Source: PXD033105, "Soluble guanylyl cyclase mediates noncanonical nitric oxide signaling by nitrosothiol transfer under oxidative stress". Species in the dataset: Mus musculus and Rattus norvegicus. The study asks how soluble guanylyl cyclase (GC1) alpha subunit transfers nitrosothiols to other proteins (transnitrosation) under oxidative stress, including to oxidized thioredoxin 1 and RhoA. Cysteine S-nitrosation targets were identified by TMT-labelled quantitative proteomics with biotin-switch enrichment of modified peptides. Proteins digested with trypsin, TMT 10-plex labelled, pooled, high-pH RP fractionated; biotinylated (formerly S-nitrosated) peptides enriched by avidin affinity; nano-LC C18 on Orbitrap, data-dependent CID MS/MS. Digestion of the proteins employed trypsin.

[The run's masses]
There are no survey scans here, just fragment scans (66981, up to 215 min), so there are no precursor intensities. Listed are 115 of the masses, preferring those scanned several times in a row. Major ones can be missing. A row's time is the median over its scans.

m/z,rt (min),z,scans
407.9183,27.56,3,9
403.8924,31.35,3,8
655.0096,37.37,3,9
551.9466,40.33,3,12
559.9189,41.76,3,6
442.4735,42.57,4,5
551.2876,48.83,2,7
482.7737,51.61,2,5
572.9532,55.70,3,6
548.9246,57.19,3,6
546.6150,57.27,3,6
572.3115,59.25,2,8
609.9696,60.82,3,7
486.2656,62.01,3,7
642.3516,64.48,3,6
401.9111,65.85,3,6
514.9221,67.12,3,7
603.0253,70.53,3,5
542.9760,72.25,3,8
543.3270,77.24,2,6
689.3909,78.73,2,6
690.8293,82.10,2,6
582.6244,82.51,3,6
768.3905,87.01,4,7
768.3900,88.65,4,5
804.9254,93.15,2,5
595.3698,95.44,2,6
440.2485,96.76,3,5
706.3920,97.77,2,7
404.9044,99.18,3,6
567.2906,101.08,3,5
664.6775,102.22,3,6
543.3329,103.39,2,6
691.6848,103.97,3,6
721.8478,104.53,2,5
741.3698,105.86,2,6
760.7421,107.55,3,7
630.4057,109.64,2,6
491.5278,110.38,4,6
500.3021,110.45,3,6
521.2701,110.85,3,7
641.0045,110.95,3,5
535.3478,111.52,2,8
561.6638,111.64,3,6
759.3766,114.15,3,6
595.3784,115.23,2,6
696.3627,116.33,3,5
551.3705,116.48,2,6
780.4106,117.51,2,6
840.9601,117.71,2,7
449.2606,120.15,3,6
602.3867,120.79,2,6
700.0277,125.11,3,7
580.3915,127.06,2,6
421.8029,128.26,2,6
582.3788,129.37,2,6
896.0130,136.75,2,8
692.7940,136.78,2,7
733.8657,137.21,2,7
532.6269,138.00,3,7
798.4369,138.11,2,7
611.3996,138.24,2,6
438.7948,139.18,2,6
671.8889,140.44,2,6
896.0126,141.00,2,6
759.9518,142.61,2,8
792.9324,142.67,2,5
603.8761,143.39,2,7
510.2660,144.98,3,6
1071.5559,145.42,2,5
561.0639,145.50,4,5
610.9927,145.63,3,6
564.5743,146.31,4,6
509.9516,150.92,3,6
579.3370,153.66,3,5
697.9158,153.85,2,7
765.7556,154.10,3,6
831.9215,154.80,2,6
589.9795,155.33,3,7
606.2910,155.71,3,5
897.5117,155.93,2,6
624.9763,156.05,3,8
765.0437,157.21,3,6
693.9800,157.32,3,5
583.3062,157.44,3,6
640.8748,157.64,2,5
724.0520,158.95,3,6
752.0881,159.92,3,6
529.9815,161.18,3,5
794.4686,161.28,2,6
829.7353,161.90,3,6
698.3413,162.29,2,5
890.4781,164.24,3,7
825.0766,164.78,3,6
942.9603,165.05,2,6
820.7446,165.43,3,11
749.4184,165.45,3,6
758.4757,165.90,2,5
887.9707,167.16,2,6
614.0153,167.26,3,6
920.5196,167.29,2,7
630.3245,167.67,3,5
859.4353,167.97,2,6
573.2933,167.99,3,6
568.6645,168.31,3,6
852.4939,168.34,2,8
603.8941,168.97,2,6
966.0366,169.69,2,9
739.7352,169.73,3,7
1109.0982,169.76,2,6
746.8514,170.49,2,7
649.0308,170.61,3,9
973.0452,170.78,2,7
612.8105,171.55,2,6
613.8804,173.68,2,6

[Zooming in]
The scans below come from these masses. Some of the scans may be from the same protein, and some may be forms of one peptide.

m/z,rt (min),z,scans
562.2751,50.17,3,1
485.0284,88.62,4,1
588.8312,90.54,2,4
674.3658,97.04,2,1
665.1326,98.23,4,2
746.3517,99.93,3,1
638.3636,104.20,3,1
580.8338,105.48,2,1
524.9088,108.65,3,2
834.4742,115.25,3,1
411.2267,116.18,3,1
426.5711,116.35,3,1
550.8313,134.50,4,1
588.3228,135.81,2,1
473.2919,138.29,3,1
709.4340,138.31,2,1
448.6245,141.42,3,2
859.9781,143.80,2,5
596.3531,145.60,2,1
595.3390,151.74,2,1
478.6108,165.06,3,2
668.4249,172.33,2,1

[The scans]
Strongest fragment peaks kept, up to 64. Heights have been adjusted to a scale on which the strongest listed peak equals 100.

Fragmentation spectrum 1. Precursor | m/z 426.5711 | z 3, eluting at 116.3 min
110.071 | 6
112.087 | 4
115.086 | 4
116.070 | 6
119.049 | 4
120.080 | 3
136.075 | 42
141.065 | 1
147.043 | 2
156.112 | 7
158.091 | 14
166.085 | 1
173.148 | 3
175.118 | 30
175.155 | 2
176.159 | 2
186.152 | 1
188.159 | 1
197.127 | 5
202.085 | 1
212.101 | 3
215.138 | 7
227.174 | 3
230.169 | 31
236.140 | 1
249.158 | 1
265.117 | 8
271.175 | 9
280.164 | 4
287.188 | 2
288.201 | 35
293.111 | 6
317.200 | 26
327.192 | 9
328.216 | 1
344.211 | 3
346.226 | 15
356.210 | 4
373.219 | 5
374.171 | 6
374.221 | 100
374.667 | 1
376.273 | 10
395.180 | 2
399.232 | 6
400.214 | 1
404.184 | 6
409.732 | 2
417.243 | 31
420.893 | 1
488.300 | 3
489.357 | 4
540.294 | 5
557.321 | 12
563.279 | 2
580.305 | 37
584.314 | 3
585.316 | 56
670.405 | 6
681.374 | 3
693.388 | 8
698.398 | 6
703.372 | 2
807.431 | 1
Putative IDs:
1. [TMT6plex]-SGPNIYELR (confidence 99%)
From: Glioblastoma amplified sequence (Nipsnap2, Q5RK08, Rattus norvegicus)
Fragment assignments:
112.087 R-NH3 immonium
136.075 Y immonium
158.091 y1-NH3
175.118 y1
212.101 internal-PN
230.169 whole tag
265.117 internal-YE-CO
271.175 y2-NH3
288.201 y2
293.111 internal-YE
317.200 b1
346.226 a2
356.210 b2-H2O
374.221 b2
399.232 y3-H2O
400.214 y3-NH3
417.243 y3
420.893 precursor-NH3^3
557.321 a4
563.279 y4-NH3
580.305 y4
585.316 b4
670.405 a5
681.374 b5-NH3
693.388 y5
698.398 b5
807.431 y6

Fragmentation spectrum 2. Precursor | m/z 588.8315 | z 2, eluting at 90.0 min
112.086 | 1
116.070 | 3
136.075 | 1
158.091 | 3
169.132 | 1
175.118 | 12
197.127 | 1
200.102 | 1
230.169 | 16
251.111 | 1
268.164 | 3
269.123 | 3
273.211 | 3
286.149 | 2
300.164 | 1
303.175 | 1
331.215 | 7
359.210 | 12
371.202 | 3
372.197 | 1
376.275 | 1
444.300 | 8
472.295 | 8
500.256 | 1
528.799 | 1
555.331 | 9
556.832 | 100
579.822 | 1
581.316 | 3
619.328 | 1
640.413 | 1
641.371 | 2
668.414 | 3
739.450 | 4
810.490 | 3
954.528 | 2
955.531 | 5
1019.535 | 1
Putative IDs:
1. [TMT6plex]-EIM[Oxidation]IAAQR (confidence 99%)
From: Cytochrome c oxidase subunit 5B, mitochondrial (Cox5b, P12075, Rattus norvegicus)
Fragment assignments:
112.086 R-NH3 immonium
158.091 y1-NH3
175.118 y1
230.169 whole tag
286.149 y2-NH3
303.175 y2
331.215 a1
359.210 b1
444.300 a2
472.295 b2
555.331 b3-CH4SO
556.832 precursor-CH4SO^2
579.822 precursor-H2O^2
619.328 b3
641.371 y6-CH4SO
668.414 b4-CH4SO
739.450 b5-CH4SO
810.490 b6-CH4SO

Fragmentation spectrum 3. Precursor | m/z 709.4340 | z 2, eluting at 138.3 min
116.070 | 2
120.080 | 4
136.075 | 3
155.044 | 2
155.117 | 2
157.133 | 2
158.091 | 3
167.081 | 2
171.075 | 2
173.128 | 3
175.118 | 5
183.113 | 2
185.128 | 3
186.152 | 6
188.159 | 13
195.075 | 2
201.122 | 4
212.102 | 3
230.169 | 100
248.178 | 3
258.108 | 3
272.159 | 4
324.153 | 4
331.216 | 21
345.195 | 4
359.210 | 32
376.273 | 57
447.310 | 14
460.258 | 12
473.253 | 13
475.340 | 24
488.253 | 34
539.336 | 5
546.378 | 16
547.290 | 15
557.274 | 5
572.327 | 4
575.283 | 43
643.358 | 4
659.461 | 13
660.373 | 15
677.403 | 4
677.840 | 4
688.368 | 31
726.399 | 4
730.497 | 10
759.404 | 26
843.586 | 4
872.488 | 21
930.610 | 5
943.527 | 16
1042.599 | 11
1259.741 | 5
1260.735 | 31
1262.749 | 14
Putative IDs:
1. [TMT6plex]-EESLALAVK[TMT6plex] (confidence 99%)
From: Glutathione S-transferase alpha-4 (Gsta4, P14942, Rattus norvegicus)
Fragment assignments:
157.133 internal-LA-CO
173.128 internal-SL-CO
183.113 internal-SL-H2O
185.128 internal-LA
201.122 internal-SL
230.169 whole tag
272.159 internal-SLA
331.216 a1
359.210 b1
376.273 y1
460.258 a2
475.340 y2
488.253 b2
546.378 y3
547.290 a3
557.274 b3-H2O
575.283 b3
659.461 y4
660.373 a4
688.368 b4
730.497 y5
759.404 b5
843.586 y6
872.488 b6
930.610 y7
943.527 b7
1042.599 b8

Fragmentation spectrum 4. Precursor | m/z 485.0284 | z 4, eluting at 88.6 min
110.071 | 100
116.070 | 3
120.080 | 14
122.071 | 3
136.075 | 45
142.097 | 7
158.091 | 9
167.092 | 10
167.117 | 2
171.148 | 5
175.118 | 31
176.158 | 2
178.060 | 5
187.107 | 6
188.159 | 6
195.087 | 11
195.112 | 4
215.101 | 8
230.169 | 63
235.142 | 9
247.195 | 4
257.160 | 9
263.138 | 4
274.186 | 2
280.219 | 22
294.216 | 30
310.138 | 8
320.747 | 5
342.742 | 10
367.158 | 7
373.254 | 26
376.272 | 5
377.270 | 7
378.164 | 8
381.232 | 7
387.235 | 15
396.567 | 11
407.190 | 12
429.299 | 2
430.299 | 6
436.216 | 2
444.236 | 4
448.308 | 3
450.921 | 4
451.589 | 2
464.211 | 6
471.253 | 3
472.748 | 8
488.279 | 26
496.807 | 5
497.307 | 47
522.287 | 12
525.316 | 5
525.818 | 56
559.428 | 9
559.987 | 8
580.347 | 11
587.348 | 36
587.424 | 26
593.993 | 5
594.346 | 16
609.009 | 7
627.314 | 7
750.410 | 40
Putative IDs:
1. [TMT6plex]-K[TMT6plex]PPPDGHYVDVVR (confidence 99%)
From: Glutathione S-transferase alpha-4 (Gsta4, P14942, Rattus norvegicus)
Fragment assignments:
110.071 H immonium
136.075 Y immonium
158.091 y1-NH3
167.092 internal-GH-CO
167.117 internal-PP-CO
175.118 y1
187.107 internal-VD-CO
195.087 internal-GH
195.112 internal-PP
215.101 internal-VD
230.169 whole tag
235.142 internal-YV-CO
257.160 y2-NH3
263.138 internal-YV
274.186 y2
294.216 b1^2
310.138 internal-PPD
342.742 b2^2
367.158 internal-PPDG
373.254 y3
378.164 internal-YVD
396.567 b7^3
407.190 internal-PPPD
444.236 y7^2
450.921 b8^3
464.211 internal-PPPDG
471.253 y4-NH3
472.748 y8^2
488.279 y4
497.307 b5^2
522.287 b10^3
525.818 b6^2
559.428 a1
587.348 y5
587.424 b1
594.346 b7^2
627.314 y11^2
750.410 y6

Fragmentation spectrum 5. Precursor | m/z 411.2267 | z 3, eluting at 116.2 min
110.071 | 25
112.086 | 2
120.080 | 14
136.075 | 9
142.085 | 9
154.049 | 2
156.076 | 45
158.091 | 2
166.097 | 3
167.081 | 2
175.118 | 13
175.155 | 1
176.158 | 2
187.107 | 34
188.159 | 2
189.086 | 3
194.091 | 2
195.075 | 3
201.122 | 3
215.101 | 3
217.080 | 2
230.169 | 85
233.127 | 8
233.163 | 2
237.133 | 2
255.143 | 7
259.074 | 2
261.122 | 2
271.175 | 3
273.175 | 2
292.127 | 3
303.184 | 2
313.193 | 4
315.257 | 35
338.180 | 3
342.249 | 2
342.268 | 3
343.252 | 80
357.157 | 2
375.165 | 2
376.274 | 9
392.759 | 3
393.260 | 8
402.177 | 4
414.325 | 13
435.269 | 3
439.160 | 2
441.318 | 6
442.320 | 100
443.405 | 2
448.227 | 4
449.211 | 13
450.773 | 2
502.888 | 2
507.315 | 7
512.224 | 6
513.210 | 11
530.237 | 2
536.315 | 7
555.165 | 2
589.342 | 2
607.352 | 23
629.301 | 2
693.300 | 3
Putative IDs:
1. [TMT6plex]-LVPYQM[Oxidation]VH (confidence 99%)
From: Cytochrome c oxidase subunit 5B, mitochondrial (Cox5b, P12075, Rattus norvegicus)
Fragment assignments:
110.071 H immonium
136.075 Y immonium
156.076 y1
230.169 whole tag
233.127 internal-PY-CO
237.133 y2-H2O
255.143 y2
261.122 internal-PY
292.127 internal-YQ
315.257 a1
338.180 y3-CH4SO
343.252 b1
375.165 internal-QM[Oxidation]V
402.177 y3
414.325 a2
439.160 internal-YQM[Oxidation]
442.320 b2
512.224 y4-H2O
513.210 y4-NH3
530.237 y4
629.301 y5-CH4SO
693.300 y5

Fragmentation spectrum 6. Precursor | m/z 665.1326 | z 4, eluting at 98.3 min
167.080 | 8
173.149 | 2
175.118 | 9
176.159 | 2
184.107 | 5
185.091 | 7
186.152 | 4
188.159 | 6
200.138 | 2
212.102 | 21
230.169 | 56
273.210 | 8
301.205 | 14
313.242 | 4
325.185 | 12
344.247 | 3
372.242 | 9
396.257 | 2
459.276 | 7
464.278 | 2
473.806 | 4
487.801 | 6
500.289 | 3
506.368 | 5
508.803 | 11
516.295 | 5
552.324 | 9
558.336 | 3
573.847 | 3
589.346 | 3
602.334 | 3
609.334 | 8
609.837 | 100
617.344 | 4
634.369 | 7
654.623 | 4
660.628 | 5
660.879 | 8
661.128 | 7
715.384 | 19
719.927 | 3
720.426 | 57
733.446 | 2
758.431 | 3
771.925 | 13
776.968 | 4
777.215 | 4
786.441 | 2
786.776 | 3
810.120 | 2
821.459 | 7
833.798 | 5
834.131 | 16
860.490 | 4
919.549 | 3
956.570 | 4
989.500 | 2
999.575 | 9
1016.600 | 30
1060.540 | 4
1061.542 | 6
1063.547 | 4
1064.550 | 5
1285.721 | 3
Putative IDs:
1. [TMT6plex]-AASGTK[TMT6plex]EDPNLVPSVSNK[TMT6plex]R (confidence 99%)
From: Cytochrome c oxidase subunit 5B, mitochondrial (Cox5b, P12075, Rattus norvegicus)
Fragment assignments:
167.080 internal-PS-H2O
175.118 y1
184.107 internal-PN-CO
185.091 internal-PS
212.102 internal-PN
230.169 whole tag
273.210 a1
301.205 b1
325.185 internal-PNL
344.247 a2
372.242 b2
459.276 b3
487.801 b6^2
500.289 y7-NH3^2
508.803 y7^2
516.295 b4
552.324 b7^2
558.336 y8^2
589.346 a5
602.334 internal-K[TMT6plex]ED
609.837 b8^2
617.344 b5
660.628 precursor-H2O^4
660.879 precursor-NH3^4
661.128 precursor-NH3^4 M+1
715.384 b10^2
720.426 y11^2
733.446 y4
771.925 b11^2
786.441 y18^3
786.776 y18^3 M+1
821.459 b12^2
919.549 y6
999.575 y7-NH3
1016.600 y7

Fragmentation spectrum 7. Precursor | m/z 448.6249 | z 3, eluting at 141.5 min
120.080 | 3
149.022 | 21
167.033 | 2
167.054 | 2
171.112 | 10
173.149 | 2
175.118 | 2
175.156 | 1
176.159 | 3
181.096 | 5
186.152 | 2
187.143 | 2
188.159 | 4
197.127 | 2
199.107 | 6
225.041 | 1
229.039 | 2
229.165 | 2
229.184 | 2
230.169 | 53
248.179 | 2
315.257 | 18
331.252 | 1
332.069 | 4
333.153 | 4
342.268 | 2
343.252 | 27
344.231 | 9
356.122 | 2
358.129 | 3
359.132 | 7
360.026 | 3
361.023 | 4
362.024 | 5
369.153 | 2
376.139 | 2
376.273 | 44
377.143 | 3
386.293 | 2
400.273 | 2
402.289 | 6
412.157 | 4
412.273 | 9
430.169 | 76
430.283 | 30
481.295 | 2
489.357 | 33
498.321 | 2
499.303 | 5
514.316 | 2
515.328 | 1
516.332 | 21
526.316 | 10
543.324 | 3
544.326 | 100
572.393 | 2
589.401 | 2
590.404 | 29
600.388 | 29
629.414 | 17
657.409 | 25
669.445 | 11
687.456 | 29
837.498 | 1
Putative IDs:
1. [TMT6plex]-ISNIPTIK[TMT6plex] (confidence 99%)
From: Glutathione S-transferase alpha-4 (Gsta4, P14942, Rattus norvegicus)
Fragment assignments:
171.112 internal-PT-CO
181.096 internal-PT-H2O
199.107 internal-PT
230.169 whole tag
315.257 a1
343.252 b1
344.231 y4^2
376.273 y1
402.289 a2
412.273 b2-H2O
430.283 b2
489.357 y2
516.332 a3
526.316 b3-H2O
544.326 b3
572.393 y3-H2O
590.404 y3
629.414 a4
657.409 b4
669.445 y4-H2O
687.456 y4
837.498 b6-H2O

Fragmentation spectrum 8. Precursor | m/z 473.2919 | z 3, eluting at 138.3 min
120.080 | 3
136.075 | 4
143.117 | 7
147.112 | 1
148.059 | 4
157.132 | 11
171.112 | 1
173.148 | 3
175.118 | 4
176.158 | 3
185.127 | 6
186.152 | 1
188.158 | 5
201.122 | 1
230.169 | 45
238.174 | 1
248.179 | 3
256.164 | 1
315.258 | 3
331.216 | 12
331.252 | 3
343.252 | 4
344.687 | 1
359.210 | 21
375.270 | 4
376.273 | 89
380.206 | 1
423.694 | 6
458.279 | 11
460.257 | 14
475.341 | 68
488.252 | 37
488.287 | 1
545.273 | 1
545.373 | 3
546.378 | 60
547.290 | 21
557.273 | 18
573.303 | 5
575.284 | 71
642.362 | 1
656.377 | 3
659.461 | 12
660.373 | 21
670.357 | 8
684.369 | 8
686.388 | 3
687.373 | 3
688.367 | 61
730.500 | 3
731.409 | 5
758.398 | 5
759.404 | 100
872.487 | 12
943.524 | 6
The same neutral mass as scan 3, in a different charge state and at about the same time. Recurring here: scan 3's b5, b6, b7, y1, y2, y3, y4 and y5.
Putative IDs:
1. [TMT6plex]-EESLALAVK[TMT6plex] (confidence 99%)
From: Glutathione S-transferase alpha-4 (Gsta4, P14942, Rattus norvegicus)
Fragment assignments:
143.117 internal-AV-CO
157.132 internal-LA-CO
171.112 internal-AV
185.127 internal-LA
201.122 internal-SL
230.169 whole tag
238.174 y2^2
256.164 internal-ALA
331.216 a1
359.210 b1
376.273 y1
460.257 a2
475.341 y2
488.252 b2
546.378 y3
547.290 a3
557.273 b3-H2O
575.284 b3
659.461 y4
660.373 a4
670.357 b4-H2O
688.367 b4
730.500 y5
731.409 a5
759.404 b5
872.487 b6
943.524 b7

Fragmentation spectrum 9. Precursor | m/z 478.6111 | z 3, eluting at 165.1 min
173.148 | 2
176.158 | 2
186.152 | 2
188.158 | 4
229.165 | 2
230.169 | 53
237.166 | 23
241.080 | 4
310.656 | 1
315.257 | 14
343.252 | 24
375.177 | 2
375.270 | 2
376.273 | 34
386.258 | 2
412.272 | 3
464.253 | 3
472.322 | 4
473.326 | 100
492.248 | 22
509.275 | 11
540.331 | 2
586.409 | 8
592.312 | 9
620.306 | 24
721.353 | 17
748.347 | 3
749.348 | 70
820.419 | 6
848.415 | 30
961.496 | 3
Putative IDs:
1. [TMT6plex]-IC[Methylthio]QEVLPK[TMT6plex] (confidence 99%)
From: Glioblastoma amplified sequence (Nipsnap2, Q5RK08, Rattus norvegicus)
Fragment assignments:
230.169 whole tag
237.166 y2^2
315.257 a1
343.252 b1
376.273 y1
464.253 a2
473.326 y2
492.248 b2
586.409 y3
592.312 a3
620.306 b3
721.353 a4
749.348 b4
820.419 a5
848.415 b5
961.496 b6

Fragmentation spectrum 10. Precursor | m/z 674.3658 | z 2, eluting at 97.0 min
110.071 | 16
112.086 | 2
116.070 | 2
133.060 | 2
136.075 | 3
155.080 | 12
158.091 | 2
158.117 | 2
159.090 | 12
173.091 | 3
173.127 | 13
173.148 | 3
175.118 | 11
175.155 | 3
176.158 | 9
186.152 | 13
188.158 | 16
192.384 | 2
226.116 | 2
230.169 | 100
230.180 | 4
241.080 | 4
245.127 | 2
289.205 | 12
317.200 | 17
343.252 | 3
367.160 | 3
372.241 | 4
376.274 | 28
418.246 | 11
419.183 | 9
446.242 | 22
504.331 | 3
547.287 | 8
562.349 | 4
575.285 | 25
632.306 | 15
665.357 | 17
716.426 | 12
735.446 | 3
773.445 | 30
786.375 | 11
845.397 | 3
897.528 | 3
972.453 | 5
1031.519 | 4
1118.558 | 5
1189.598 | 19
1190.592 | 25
Putative IDs:
1. [TMT6plex]-SEEGPGWK[TMT6plex] (confidence 99%)
From: RRP15-like protein (Rrp15, Q5M947, Rattus norvegicus)
Fragment assignments:
155.080 internal-GP
159.090 W immonium
230.169 whole tag
289.205 a1
317.200 b1
376.274 y1
418.246 a2
446.242 b2
547.287 a3
562.349 y2
575.285 b3
632.306 b4
665.357 precursor-H2O^2
716.426 y4
773.445 y5
786.375 b6
972.453 b7
1031.519 y7

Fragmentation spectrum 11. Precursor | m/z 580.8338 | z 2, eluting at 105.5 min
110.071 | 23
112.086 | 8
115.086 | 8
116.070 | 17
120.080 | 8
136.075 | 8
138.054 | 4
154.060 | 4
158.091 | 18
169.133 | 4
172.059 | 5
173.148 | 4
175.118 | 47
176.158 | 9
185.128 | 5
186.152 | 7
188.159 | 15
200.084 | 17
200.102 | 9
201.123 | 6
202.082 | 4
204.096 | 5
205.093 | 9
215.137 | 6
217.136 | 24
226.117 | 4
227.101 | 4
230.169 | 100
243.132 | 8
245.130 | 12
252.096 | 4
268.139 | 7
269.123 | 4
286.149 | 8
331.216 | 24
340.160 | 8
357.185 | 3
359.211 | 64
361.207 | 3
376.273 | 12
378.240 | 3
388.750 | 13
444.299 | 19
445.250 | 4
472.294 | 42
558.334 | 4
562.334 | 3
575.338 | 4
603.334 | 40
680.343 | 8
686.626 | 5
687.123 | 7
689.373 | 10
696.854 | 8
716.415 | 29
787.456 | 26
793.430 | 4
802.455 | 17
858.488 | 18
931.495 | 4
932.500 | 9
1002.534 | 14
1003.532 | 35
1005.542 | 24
Against scan 2, this peptide measures about 16.00 Da lighter. Shared peaks include that scan's b1, b2 and y1. Shifted by that mass: that scan's b3 to 603.334.
Putative IDs:
1. [TMT6plex]-EIMIAAQR (confidence 99%)
From: Cytochrome c oxidase subunit 5B, mitochondrial (Cox5b, P12075, Rattus norvegicus)
Fragment assignments:
112.086 R-NH3 immonium
158.091 y1-NH3
175.118 y1
185.128 internal-IA
200.102 internal-AQ
217.136 internal-IM-CO
230.169 whole tag
245.130 internal-IM
286.149 y2-NH3
331.216 a1
357.185 y3-NH3
359.211 b1
444.299 a2
445.250 y4
472.294 b2
558.334 y5
575.338 a3
603.334 b3
689.373 y6
716.415 b4
787.456 b5
802.455 y7
858.488 b6

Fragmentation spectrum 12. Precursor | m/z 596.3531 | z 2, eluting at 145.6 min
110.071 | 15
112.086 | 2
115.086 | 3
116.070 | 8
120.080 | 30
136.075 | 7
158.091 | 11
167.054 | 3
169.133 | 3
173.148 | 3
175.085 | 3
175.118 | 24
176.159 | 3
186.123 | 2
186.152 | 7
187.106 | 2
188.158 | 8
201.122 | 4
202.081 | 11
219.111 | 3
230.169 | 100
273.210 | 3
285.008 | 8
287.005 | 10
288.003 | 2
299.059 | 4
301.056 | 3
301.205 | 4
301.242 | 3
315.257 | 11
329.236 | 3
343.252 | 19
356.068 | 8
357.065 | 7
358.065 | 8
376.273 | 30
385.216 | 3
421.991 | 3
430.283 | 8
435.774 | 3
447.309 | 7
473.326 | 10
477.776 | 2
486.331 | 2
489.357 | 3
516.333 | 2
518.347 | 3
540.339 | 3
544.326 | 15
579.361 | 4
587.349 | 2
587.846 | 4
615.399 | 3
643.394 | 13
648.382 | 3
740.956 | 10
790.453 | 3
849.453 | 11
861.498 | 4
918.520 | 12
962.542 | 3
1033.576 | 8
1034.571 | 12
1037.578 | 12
Putative IDs:
1. [TMT6plex]-LSNVFAGVR (confidence 99%)
From: Hormone-sensitive lipase (Lipe, P15304, Rattus norvegicus)
Fragment assignments:
112.086 R-NH3 immonium
120.080 F immonium
158.091 y1-NH3
175.118 y1
230.169 whole tag
315.257 a1
343.252 b1
385.216 y4-NH3
430.283 b2
516.333 a3
544.326 b3
587.349 precursor-H2O^2
587.846 precursor-H2O^2 M+1
615.399 a4
643.394 b4
648.382 y6
849.453 y8
861.498 b6
918.520 b7

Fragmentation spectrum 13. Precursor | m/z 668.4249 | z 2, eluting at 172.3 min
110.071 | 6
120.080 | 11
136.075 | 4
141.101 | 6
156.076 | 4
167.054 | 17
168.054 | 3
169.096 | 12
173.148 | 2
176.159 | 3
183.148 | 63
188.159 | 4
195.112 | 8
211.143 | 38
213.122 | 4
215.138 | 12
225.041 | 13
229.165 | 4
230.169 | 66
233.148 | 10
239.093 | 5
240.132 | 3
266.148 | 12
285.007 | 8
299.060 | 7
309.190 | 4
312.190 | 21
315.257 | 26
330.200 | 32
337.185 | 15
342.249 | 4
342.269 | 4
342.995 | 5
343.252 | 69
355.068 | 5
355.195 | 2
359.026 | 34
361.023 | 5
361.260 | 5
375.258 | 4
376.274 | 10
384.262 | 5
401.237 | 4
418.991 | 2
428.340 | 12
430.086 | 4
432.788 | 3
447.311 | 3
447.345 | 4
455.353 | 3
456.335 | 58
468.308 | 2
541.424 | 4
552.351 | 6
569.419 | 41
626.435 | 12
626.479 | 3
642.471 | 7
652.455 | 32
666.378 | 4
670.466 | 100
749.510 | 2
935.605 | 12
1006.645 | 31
Putative IDs:
1. [TMT6plex]-LILTPPAAPLT (confidence 99%)
From: Hormone-sensitive lipase (Lipe, P15304, Rattus norvegicus)
Fragment assignments:
141.101 internal-PA-CO
169.096 internal-PA
183.148 internal-PL-CO
195.112 internal-PP
211.143 internal-PL
215.138 y2-H2O
230.169 whole tag
233.148 y2
240.132 internal-PAA
266.148 internal-PPA
312.190 y3-H2O
315.257 a1
330.200 y3
337.185 internal-PPAA
343.252 b1
401.237 y4
428.340 a2
456.335 b2
541.424 a3
569.419 b3
642.471 a4
652.455 b4-H2O
666.378 y7
670.466 b4
749.510 b5-H2O
935.605 b7
1006.645 b8

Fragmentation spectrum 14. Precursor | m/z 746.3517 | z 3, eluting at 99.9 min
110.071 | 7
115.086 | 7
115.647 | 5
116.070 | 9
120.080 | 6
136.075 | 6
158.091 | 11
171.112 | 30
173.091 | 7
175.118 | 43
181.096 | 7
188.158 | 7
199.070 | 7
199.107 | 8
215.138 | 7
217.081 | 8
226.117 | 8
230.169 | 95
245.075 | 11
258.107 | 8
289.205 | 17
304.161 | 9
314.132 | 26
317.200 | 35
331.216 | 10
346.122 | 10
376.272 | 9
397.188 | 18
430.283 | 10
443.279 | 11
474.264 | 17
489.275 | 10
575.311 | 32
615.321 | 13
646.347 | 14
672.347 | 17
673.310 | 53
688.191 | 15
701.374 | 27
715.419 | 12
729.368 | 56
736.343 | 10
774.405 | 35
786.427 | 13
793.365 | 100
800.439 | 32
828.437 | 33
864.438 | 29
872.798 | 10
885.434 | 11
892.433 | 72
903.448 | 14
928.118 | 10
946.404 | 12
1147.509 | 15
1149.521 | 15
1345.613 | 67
Putative IDs:
1. [TMT6plex]-SM[Oxidation]ASGGGVPTDEEQATGLER (confidence 99%)
From: Cytochrome c oxidase subunit 5B, mitochondrial (Cox5b, P12075, Rattus norvegicus)
Fragment assignments:
158.091 y1-NH3
171.112 internal-GL
173.091 internal-AT
175.118 y1
181.096 internal-PT-H2O
199.070 internal-TD-H2O
199.107 internal-PT
217.081 internal-TD
230.169 whole tag
245.075 internal-DE
258.107 internal-EQ
289.205 a1
304.161 y2
314.132 internal-PTD
317.200 b1
346.122 internal-TDE
474.264 y4
575.311 y5
646.347 y6
672.347 b6-CH4SO
673.310 y12^2
729.368 b7-CH4SO
736.343 b6
774.405 y7
793.365 b7
828.437 b8-CH4SO
864.438 a8
885.434 y8-H2O
892.433 b8
903.448 y8
1147.509 y10
1345.613 y12

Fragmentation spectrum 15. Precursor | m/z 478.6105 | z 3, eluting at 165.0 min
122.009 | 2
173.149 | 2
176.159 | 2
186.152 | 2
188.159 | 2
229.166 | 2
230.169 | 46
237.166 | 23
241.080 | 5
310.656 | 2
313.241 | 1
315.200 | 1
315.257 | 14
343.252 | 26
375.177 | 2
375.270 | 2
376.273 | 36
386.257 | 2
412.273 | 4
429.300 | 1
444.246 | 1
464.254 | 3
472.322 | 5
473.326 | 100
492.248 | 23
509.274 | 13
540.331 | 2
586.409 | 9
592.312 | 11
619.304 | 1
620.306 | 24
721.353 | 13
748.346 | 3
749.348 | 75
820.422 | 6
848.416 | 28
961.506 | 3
The same precursor as scan 9 and at about the same time. Shared peaks include that scan's b3, b4, b5, b6, y1, y2, y2^2 and y3.
Putative IDs:
1. [TMT6plex]-IC[Methylthio]QEVLPK[TMT6plex] (confidence 99%)
From: Glioblastoma amplified sequence (Nipsnap2, Q5RK08, Rattus norvegicus)
Fragment assignments:
230.169 whole tag
237.166 y2^2
315.257 a1
343.252 b1
376.273 y1
464.254 a2
473.326 y2
492.248 b2
586.409 y3
592.312 a3
620.306 b3
721.353 a4
749.348 b4
820.422 a5
848.416 b5
961.506 b6

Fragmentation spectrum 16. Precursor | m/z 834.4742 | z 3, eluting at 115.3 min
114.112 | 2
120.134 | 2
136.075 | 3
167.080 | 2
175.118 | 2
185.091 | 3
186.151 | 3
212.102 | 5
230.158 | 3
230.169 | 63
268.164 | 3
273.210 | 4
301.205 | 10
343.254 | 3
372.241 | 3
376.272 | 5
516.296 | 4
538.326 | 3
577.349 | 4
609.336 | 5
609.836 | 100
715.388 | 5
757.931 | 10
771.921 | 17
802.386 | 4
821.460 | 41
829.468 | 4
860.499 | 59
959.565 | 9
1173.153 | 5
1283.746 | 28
Against scan 6, this peptide measures about 156.10 Da lighter. Recurring here: scan 6's b1, b2, b4, b8^2, b10^2, b11^2 and b12^2. Shifted by that mass: scan 6's y4 to 577.349 (y3 here), y7 to 860.499 (y6 here).
Putative IDs:
1. [TMT6plex]-AASGTK[TMT6plex]EDPNLVPSVSNK[TMT6plex] (confidence 99%)
From: Cytochrome c oxidase subunit 5B, mitochondrial (Cox5b, P12075, Rattus norvegicus)
Fragment assignments:
167.080 internal-PS-H2O
185.091 internal-PS
212.102 internal-PN
230.169 whole tag
273.210 a1
301.205 b1
372.241 b2
376.272 y1
516.296 b4
577.349 y3
609.836 b8^2
715.388 b10^2
771.921 b11^2
821.460 b12^2
860.499 y6
959.565 y7
1283.746 y10

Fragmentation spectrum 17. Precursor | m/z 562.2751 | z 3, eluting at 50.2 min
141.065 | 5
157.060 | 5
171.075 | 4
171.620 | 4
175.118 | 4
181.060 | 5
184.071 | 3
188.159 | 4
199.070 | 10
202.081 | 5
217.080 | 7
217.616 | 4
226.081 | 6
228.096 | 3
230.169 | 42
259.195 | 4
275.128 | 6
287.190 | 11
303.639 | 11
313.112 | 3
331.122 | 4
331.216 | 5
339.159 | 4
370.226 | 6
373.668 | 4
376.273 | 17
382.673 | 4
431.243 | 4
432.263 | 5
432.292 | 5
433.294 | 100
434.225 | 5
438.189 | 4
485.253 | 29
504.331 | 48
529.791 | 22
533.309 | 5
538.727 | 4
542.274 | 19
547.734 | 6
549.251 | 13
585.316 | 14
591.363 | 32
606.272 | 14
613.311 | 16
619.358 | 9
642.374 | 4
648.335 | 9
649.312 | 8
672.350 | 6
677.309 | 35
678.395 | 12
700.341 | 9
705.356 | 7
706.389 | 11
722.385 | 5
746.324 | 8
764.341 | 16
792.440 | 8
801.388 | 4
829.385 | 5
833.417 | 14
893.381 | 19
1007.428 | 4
Putative IDs:
1. [TMT6plex]-GM[Oxidation]DGASENSSAGK[TMT6plex] (confidence 99%)
From: RRP15-like protein (Rrp15, Q5M947, Rattus norvegicus)
Fragment assignments:
184.071 internal-NS-H2O
199.070 internal-SE-H2O
202.081 internal-NS
217.080 internal-SE
230.169 whole tag
259.195 a1
287.190 b1
313.112 internal-SEN-H2O
331.122 internal-SEN
370.226 b2-CH4SO
376.273 y1
433.294 y2
434.225 b2
485.253 b3-CH4SO
504.331 y3
542.274 b4-CH4SO
549.251 b3
591.363 y4
606.272 b4
613.311 b5-CH4SO
649.312 a5
677.309 b5
678.395 y5
700.341 b6-CH4SO
746.324 b6-H2O
764.341 b6
792.440 y6
829.385 b7-CH4SO
893.381 b7
1007.428 b8

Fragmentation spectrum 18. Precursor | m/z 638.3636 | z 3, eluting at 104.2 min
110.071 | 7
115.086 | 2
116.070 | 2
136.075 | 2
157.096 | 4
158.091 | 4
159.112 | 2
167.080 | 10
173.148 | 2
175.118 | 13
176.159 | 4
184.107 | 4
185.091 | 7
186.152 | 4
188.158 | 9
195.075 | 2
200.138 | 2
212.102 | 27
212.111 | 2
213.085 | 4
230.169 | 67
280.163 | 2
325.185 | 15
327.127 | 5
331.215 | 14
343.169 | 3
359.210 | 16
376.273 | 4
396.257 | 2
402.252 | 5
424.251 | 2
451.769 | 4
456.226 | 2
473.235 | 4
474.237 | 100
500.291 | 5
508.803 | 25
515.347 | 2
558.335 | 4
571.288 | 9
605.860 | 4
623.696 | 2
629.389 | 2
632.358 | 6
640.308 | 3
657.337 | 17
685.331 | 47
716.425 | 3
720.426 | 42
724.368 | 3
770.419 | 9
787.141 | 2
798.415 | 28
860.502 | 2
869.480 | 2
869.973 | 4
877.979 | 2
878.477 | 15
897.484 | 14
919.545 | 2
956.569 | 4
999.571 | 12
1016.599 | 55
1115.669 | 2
Against scan 6, the neutral mass is about 744.43 Da lighter. The peaks in common include scan 6's y1, y6, y7, y7^2, y8^2 and y11^2.
Putative IDs:
1. [TMT6plex]-EDPNLVPSVSNK[TMT6plex]R (confidence 99%)
From: Cytochrome c oxidase subunit 5B, mitochondrial (Cox5b, P12075, Rattus norvegicus)
Fragment assignments:
157.096 internal-PS-CO
158.091 y1-NH3
167.080 internal-PS-H2O
175.118 y1
184.107 internal-PN-CO
185.091 internal-PS
212.102 internal-PN
213.085 internal-DP
230.169 whole tag
325.185 internal-PNL
327.127 internal-DPN
331.215 a1
359.210 b1
424.251 internal-PNLV
456.226 b2-H2O
474.237 b2
500.291 y7-NH3^2
508.803 y7^2
515.347 y2-NH3
558.335 y8^2
571.288 b3
629.389 y3-NH3
632.358 precursor-H2O^3
657.337 a4
685.331 b4
716.425 y4-NH3
720.426 y11^2
770.419 a5
798.415 b5
897.484 b6
919.545 y6
999.571 y7-NH3
1016.599 y7
1115.669 y8

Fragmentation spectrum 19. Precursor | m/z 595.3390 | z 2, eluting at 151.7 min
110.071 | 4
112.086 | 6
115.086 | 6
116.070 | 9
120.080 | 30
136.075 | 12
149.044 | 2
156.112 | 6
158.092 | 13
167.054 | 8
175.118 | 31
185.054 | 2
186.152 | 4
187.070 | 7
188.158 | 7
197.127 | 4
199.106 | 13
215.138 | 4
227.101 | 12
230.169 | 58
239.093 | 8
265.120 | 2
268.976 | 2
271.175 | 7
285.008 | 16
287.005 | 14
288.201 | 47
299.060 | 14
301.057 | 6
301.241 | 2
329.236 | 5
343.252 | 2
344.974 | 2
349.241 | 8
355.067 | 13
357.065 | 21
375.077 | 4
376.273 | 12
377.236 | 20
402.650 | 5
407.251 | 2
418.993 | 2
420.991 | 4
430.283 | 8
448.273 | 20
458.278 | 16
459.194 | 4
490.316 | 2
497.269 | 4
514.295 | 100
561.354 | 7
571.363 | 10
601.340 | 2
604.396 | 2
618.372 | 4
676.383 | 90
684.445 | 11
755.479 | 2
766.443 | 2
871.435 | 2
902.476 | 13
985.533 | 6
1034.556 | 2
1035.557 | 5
Putative IDs:
1. [TMT6plex]-FAIDPELR (confidence 99%)
From: Hormone-sensitive lipase (Lipe, P15304, Rattus norvegicus)
Fragment assignments:
112.086 R-NH3 immonium
120.080 F immonium
158.092 y1-NH3
175.118 y1
199.106 internal-PE-CO
227.101 internal-PE
230.169 whole tag
271.175 y2-NH3
288.201 y2
349.241 a1
377.236 b1
448.273 b2
497.269 y4-NH3
514.295 y4
561.354 b3
676.383 b4
902.476 b6

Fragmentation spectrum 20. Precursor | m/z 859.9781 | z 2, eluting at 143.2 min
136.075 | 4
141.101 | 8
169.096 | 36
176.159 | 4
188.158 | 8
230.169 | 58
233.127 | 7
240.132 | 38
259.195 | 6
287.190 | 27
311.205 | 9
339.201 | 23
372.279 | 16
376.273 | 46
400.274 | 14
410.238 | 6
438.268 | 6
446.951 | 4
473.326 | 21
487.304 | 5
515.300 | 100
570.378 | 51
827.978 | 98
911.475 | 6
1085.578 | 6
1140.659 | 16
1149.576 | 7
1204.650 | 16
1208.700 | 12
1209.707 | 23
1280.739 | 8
Putative IDs:
1. [TMT6plex]-GLDPYNM[Oxidation]LPPK[TMT6plex] (confidence 99%)
From: Cytochrome c oxidase subunit 5B, mitochondrial (Cox5b, P12075, Rattus norvegicus)
Fragment assignments:
136.075 Y immonium
230.169 whole tag
259.195 a1
287.190 b1
372.279 a2
376.273 y1
400.274 b2
473.326 y2
487.304 a3
515.300 b3
570.378 y3
827.978 precursor-CH4SO^2
1085.578 b8-CH4SO
1140.659 y8-CH4SO
1149.576 b8
1204.650 y8

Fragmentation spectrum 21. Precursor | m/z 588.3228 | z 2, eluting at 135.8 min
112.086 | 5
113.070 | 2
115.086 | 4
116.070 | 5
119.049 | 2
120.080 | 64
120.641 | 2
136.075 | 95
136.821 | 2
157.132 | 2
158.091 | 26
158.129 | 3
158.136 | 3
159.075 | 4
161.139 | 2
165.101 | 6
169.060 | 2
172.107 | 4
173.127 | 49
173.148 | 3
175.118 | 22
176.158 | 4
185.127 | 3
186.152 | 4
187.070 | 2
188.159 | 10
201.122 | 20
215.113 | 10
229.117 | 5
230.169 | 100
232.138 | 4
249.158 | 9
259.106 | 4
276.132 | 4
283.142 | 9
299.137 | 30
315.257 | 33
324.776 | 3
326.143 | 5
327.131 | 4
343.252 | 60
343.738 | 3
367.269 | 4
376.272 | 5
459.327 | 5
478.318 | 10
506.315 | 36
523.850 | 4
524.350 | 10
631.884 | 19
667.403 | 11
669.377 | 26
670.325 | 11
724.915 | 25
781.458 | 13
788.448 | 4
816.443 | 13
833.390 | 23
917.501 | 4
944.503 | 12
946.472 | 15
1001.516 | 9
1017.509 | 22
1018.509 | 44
Putative IDs:
1. [TMT6plex]-LYYFQGR (confidence 99%)
From: Glutathione S-transferase alpha-4 (Gsta4, P14942, Rattus norvegicus)
Fragment assignments:
112.086 R-NH3 immonium
120.080 F immonium
136.075 Y immonium
158.091 y1-NH3
175.118 y1
215.113 y2-NH3
230.169 whole tag
232.138 y2
276.132 internal-FQ
299.137 internal-YY-CO
315.257 a1
327.131 internal-YY
343.252 b1
478.318 a2
506.315 b2
669.377 b3
670.325 y5
788.448 a4
816.443 b4
833.390 y6
944.503 b5
1001.516 b6

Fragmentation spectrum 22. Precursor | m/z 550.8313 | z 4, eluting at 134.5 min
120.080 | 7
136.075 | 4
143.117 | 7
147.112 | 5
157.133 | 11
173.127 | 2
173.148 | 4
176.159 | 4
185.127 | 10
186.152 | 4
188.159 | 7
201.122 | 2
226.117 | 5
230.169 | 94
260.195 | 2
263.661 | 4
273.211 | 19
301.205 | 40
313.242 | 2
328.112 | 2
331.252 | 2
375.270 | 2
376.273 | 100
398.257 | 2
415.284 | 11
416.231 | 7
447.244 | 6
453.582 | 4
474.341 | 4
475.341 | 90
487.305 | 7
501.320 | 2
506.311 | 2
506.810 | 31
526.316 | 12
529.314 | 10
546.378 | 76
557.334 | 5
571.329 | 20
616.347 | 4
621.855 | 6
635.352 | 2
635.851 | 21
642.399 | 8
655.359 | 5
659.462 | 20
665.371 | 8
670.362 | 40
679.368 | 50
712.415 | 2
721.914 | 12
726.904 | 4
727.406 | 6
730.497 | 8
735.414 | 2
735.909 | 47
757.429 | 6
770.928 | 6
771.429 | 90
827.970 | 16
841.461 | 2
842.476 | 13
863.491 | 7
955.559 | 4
Against scan 8, the neutral mass is about 782.44 Da heavier. The peaks in common include scan 8's y1, y2, y3, y4 and y5.
Putative IDs:
1. [TMT6plex]-APQEK[TMT6plex]EESLALAVK[TMT6plex] (confidence 99%)
From: Glutathione S-transferase alpha-4 (Gsta4, P14942, Rattus norvegicus)
Fragment assignments:
157.133 internal-LA-CO
173.127 internal-SL-CO
185.127 internal-LA
201.122 internal-SL
226.117 internal-PQ
230.169 whole tag
273.211 a1
301.205 b1
376.273 y1
398.257 b2
475.341 y2
487.305 internal-EK[TMT6plex]
506.810 b5^2
526.316 b3
546.378 y3
571.329 b6^2
616.347 internal-EK[TMT6plex]E
635.851 b7^2
655.359 b4
659.462 y4
670.362 b8-H2O^2
679.368 b8^2
712.415 internal-PQEK[TMT6plex]
726.904 b9-H2O^2
727.406 b9-H2O^2 M+1
730.497 y5
735.909 b9^2
771.429 b10^2
827.970 b11^2
841.461 internal-PQEK[TMT6plex]E
863.491 b12^2

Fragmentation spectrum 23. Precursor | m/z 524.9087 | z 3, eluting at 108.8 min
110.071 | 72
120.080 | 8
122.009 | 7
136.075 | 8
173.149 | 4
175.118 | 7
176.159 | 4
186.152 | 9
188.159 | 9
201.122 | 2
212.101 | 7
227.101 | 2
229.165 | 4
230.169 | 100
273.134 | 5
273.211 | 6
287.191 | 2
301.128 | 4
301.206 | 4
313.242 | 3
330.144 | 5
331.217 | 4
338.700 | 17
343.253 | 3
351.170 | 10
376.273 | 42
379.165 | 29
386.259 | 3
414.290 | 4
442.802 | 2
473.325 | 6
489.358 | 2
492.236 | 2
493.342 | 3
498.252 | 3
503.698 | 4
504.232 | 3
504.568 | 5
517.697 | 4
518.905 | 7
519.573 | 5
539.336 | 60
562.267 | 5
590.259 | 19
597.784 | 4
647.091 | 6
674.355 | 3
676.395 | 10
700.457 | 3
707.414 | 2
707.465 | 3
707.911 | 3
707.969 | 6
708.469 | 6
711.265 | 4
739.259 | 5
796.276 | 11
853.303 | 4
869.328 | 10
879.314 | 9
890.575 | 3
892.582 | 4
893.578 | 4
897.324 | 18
Putative IDs:
1. [TMT6plex]-C[Methylthio]PNC[Methylthio]GTHYK[TMT6plex] (confidence 99%)
From: Cytochrome c oxidase subunit 5B, mitochondrial (Cox5b, P12075, Rattus norvegicus)
Fragment assignments:
110.071 H immonium
136.075 Y immonium
212.101 internal-PN
230.169 whole tag
273.134 internal-HY-CO
301.128 internal-HY
338.700 y3^2
351.170 a1
376.273 y1
379.165 b1
492.236 y6^2
517.697 b7^2
518.905 precursor-H2O^3
539.336 y2
562.267 a3
590.259 b3
597.784 y8^2
676.395 y3
711.265 a4
739.259 b4
796.276 b5
869.328 a6
879.314 b6-H2O
897.324 b6

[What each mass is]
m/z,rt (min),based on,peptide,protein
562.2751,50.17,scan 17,[TMT6plex]-GM[Oxidation]DGASENSSAGK[TMT6plex],Rrp15
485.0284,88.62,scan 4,[TMT6plex]-K[TMT6plex]PPPDGHYVDVVR,Gsta4
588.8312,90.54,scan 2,[TMT6plex]-EIM[Oxidation]IAAQR,Cox5b
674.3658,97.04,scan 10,[TMT6plex]-SEEGPGWK[TMT6plex],Rrp15
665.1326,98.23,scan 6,[TMT6plex]-AASGTK[TMT6plex]EDPNLVPSVSNK[TMT6plex]R,Cox5b
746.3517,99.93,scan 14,[TMT6plex]-SM[Oxidation]ASGGGVPTDEEQATGLER,Cox5b
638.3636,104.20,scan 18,[TMT6plex]-EDPNLVPSVSNK[TMT6plex]R,Cox5b
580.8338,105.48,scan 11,[TMT6plex]-EIMIAAQR,Cox5b
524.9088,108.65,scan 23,[TMT6plex]-C[Methylthio]PNC[Methylthio]GTHYK[TMT6plex],Cox5b
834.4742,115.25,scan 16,[TMT6plex]-AASGTK[TMT6plex]EDPNLVPSVSNK[TMT6plex],Cox5b
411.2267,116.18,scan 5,[TMT6plex]-LVPYQM[Oxidation]VH,Cox5b
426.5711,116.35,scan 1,[TMT6plex]-SGPNIYELR,Nipsnap2
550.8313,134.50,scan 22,[TMT6plex]-APQEK[TMT6plex]EESLALAVK[TMT6plex],Gsta4
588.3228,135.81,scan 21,[TMT6plex]-LYYFQGR,Gsta4
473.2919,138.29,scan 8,[TMT6plex]-EESLALAVK[TMT6plex],Gsta4
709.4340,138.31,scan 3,[TMT6plex]-EESLALAVK[TMT6plex],Gsta4
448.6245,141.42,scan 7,[TMT6plex]-ISNIPTIK[TMT6plex],Gsta4
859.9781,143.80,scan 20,[TMT6plex]-GLDPYNM[Oxidation]LPPK[TMT6plex],Cox5b
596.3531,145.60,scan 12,[TMT6plex]-LSNVFAGVR,Lipe
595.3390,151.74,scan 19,[TMT6plex]-FAIDPELR,Lipe
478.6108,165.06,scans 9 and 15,[TMT6plex]-IC[Methylthio]QEVLPK[TMT6plex],Nipsnap2
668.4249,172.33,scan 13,[TMT6plex]-LILTPPAAPLT,Lipe

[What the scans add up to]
- Scans 1, 9 and 15: 2 peptides of Glioblastoma amplified sequence (Nipsnap2, Q5RK08, Rattus norvegicus). These scans cover residues 87-94 and 177-185 of its 281 residues.
- Scans 2, 5, 6, 11, 14, 16, 18, 20 and 23: 8 peptides of Cytochrome c oxidase subunit 5B, mitochondrial (Cox5b, P12075, Rattus norvegicus). These scans cover residues 30-87 and 113-129 of its 129 residues.
- Scans 3, 4, 7, 8, 21 and 22: 5 peptides of Glutathione S-transferase alpha-4 (Gsta4, P14942, Rattus norvegicus). These scans cover residues 7-13, 113-126, 188-195 and 205-217 of its 222 residues.
- Scans 10 and 17: 2 peptides of RRP15-like protein (Rrp15, Q5M947, Rattus norvegicus). These scans cover residues 216-228 and 239-246 of its 280 residues.
- Scans 12, 13 and 19: 3 peptides of Hormone-sensitive lipase (Lipe, P15304, Rattus norvegicus). These scans cover residues 333-341, 515-522 and 1058-1068 of its 1068 residues.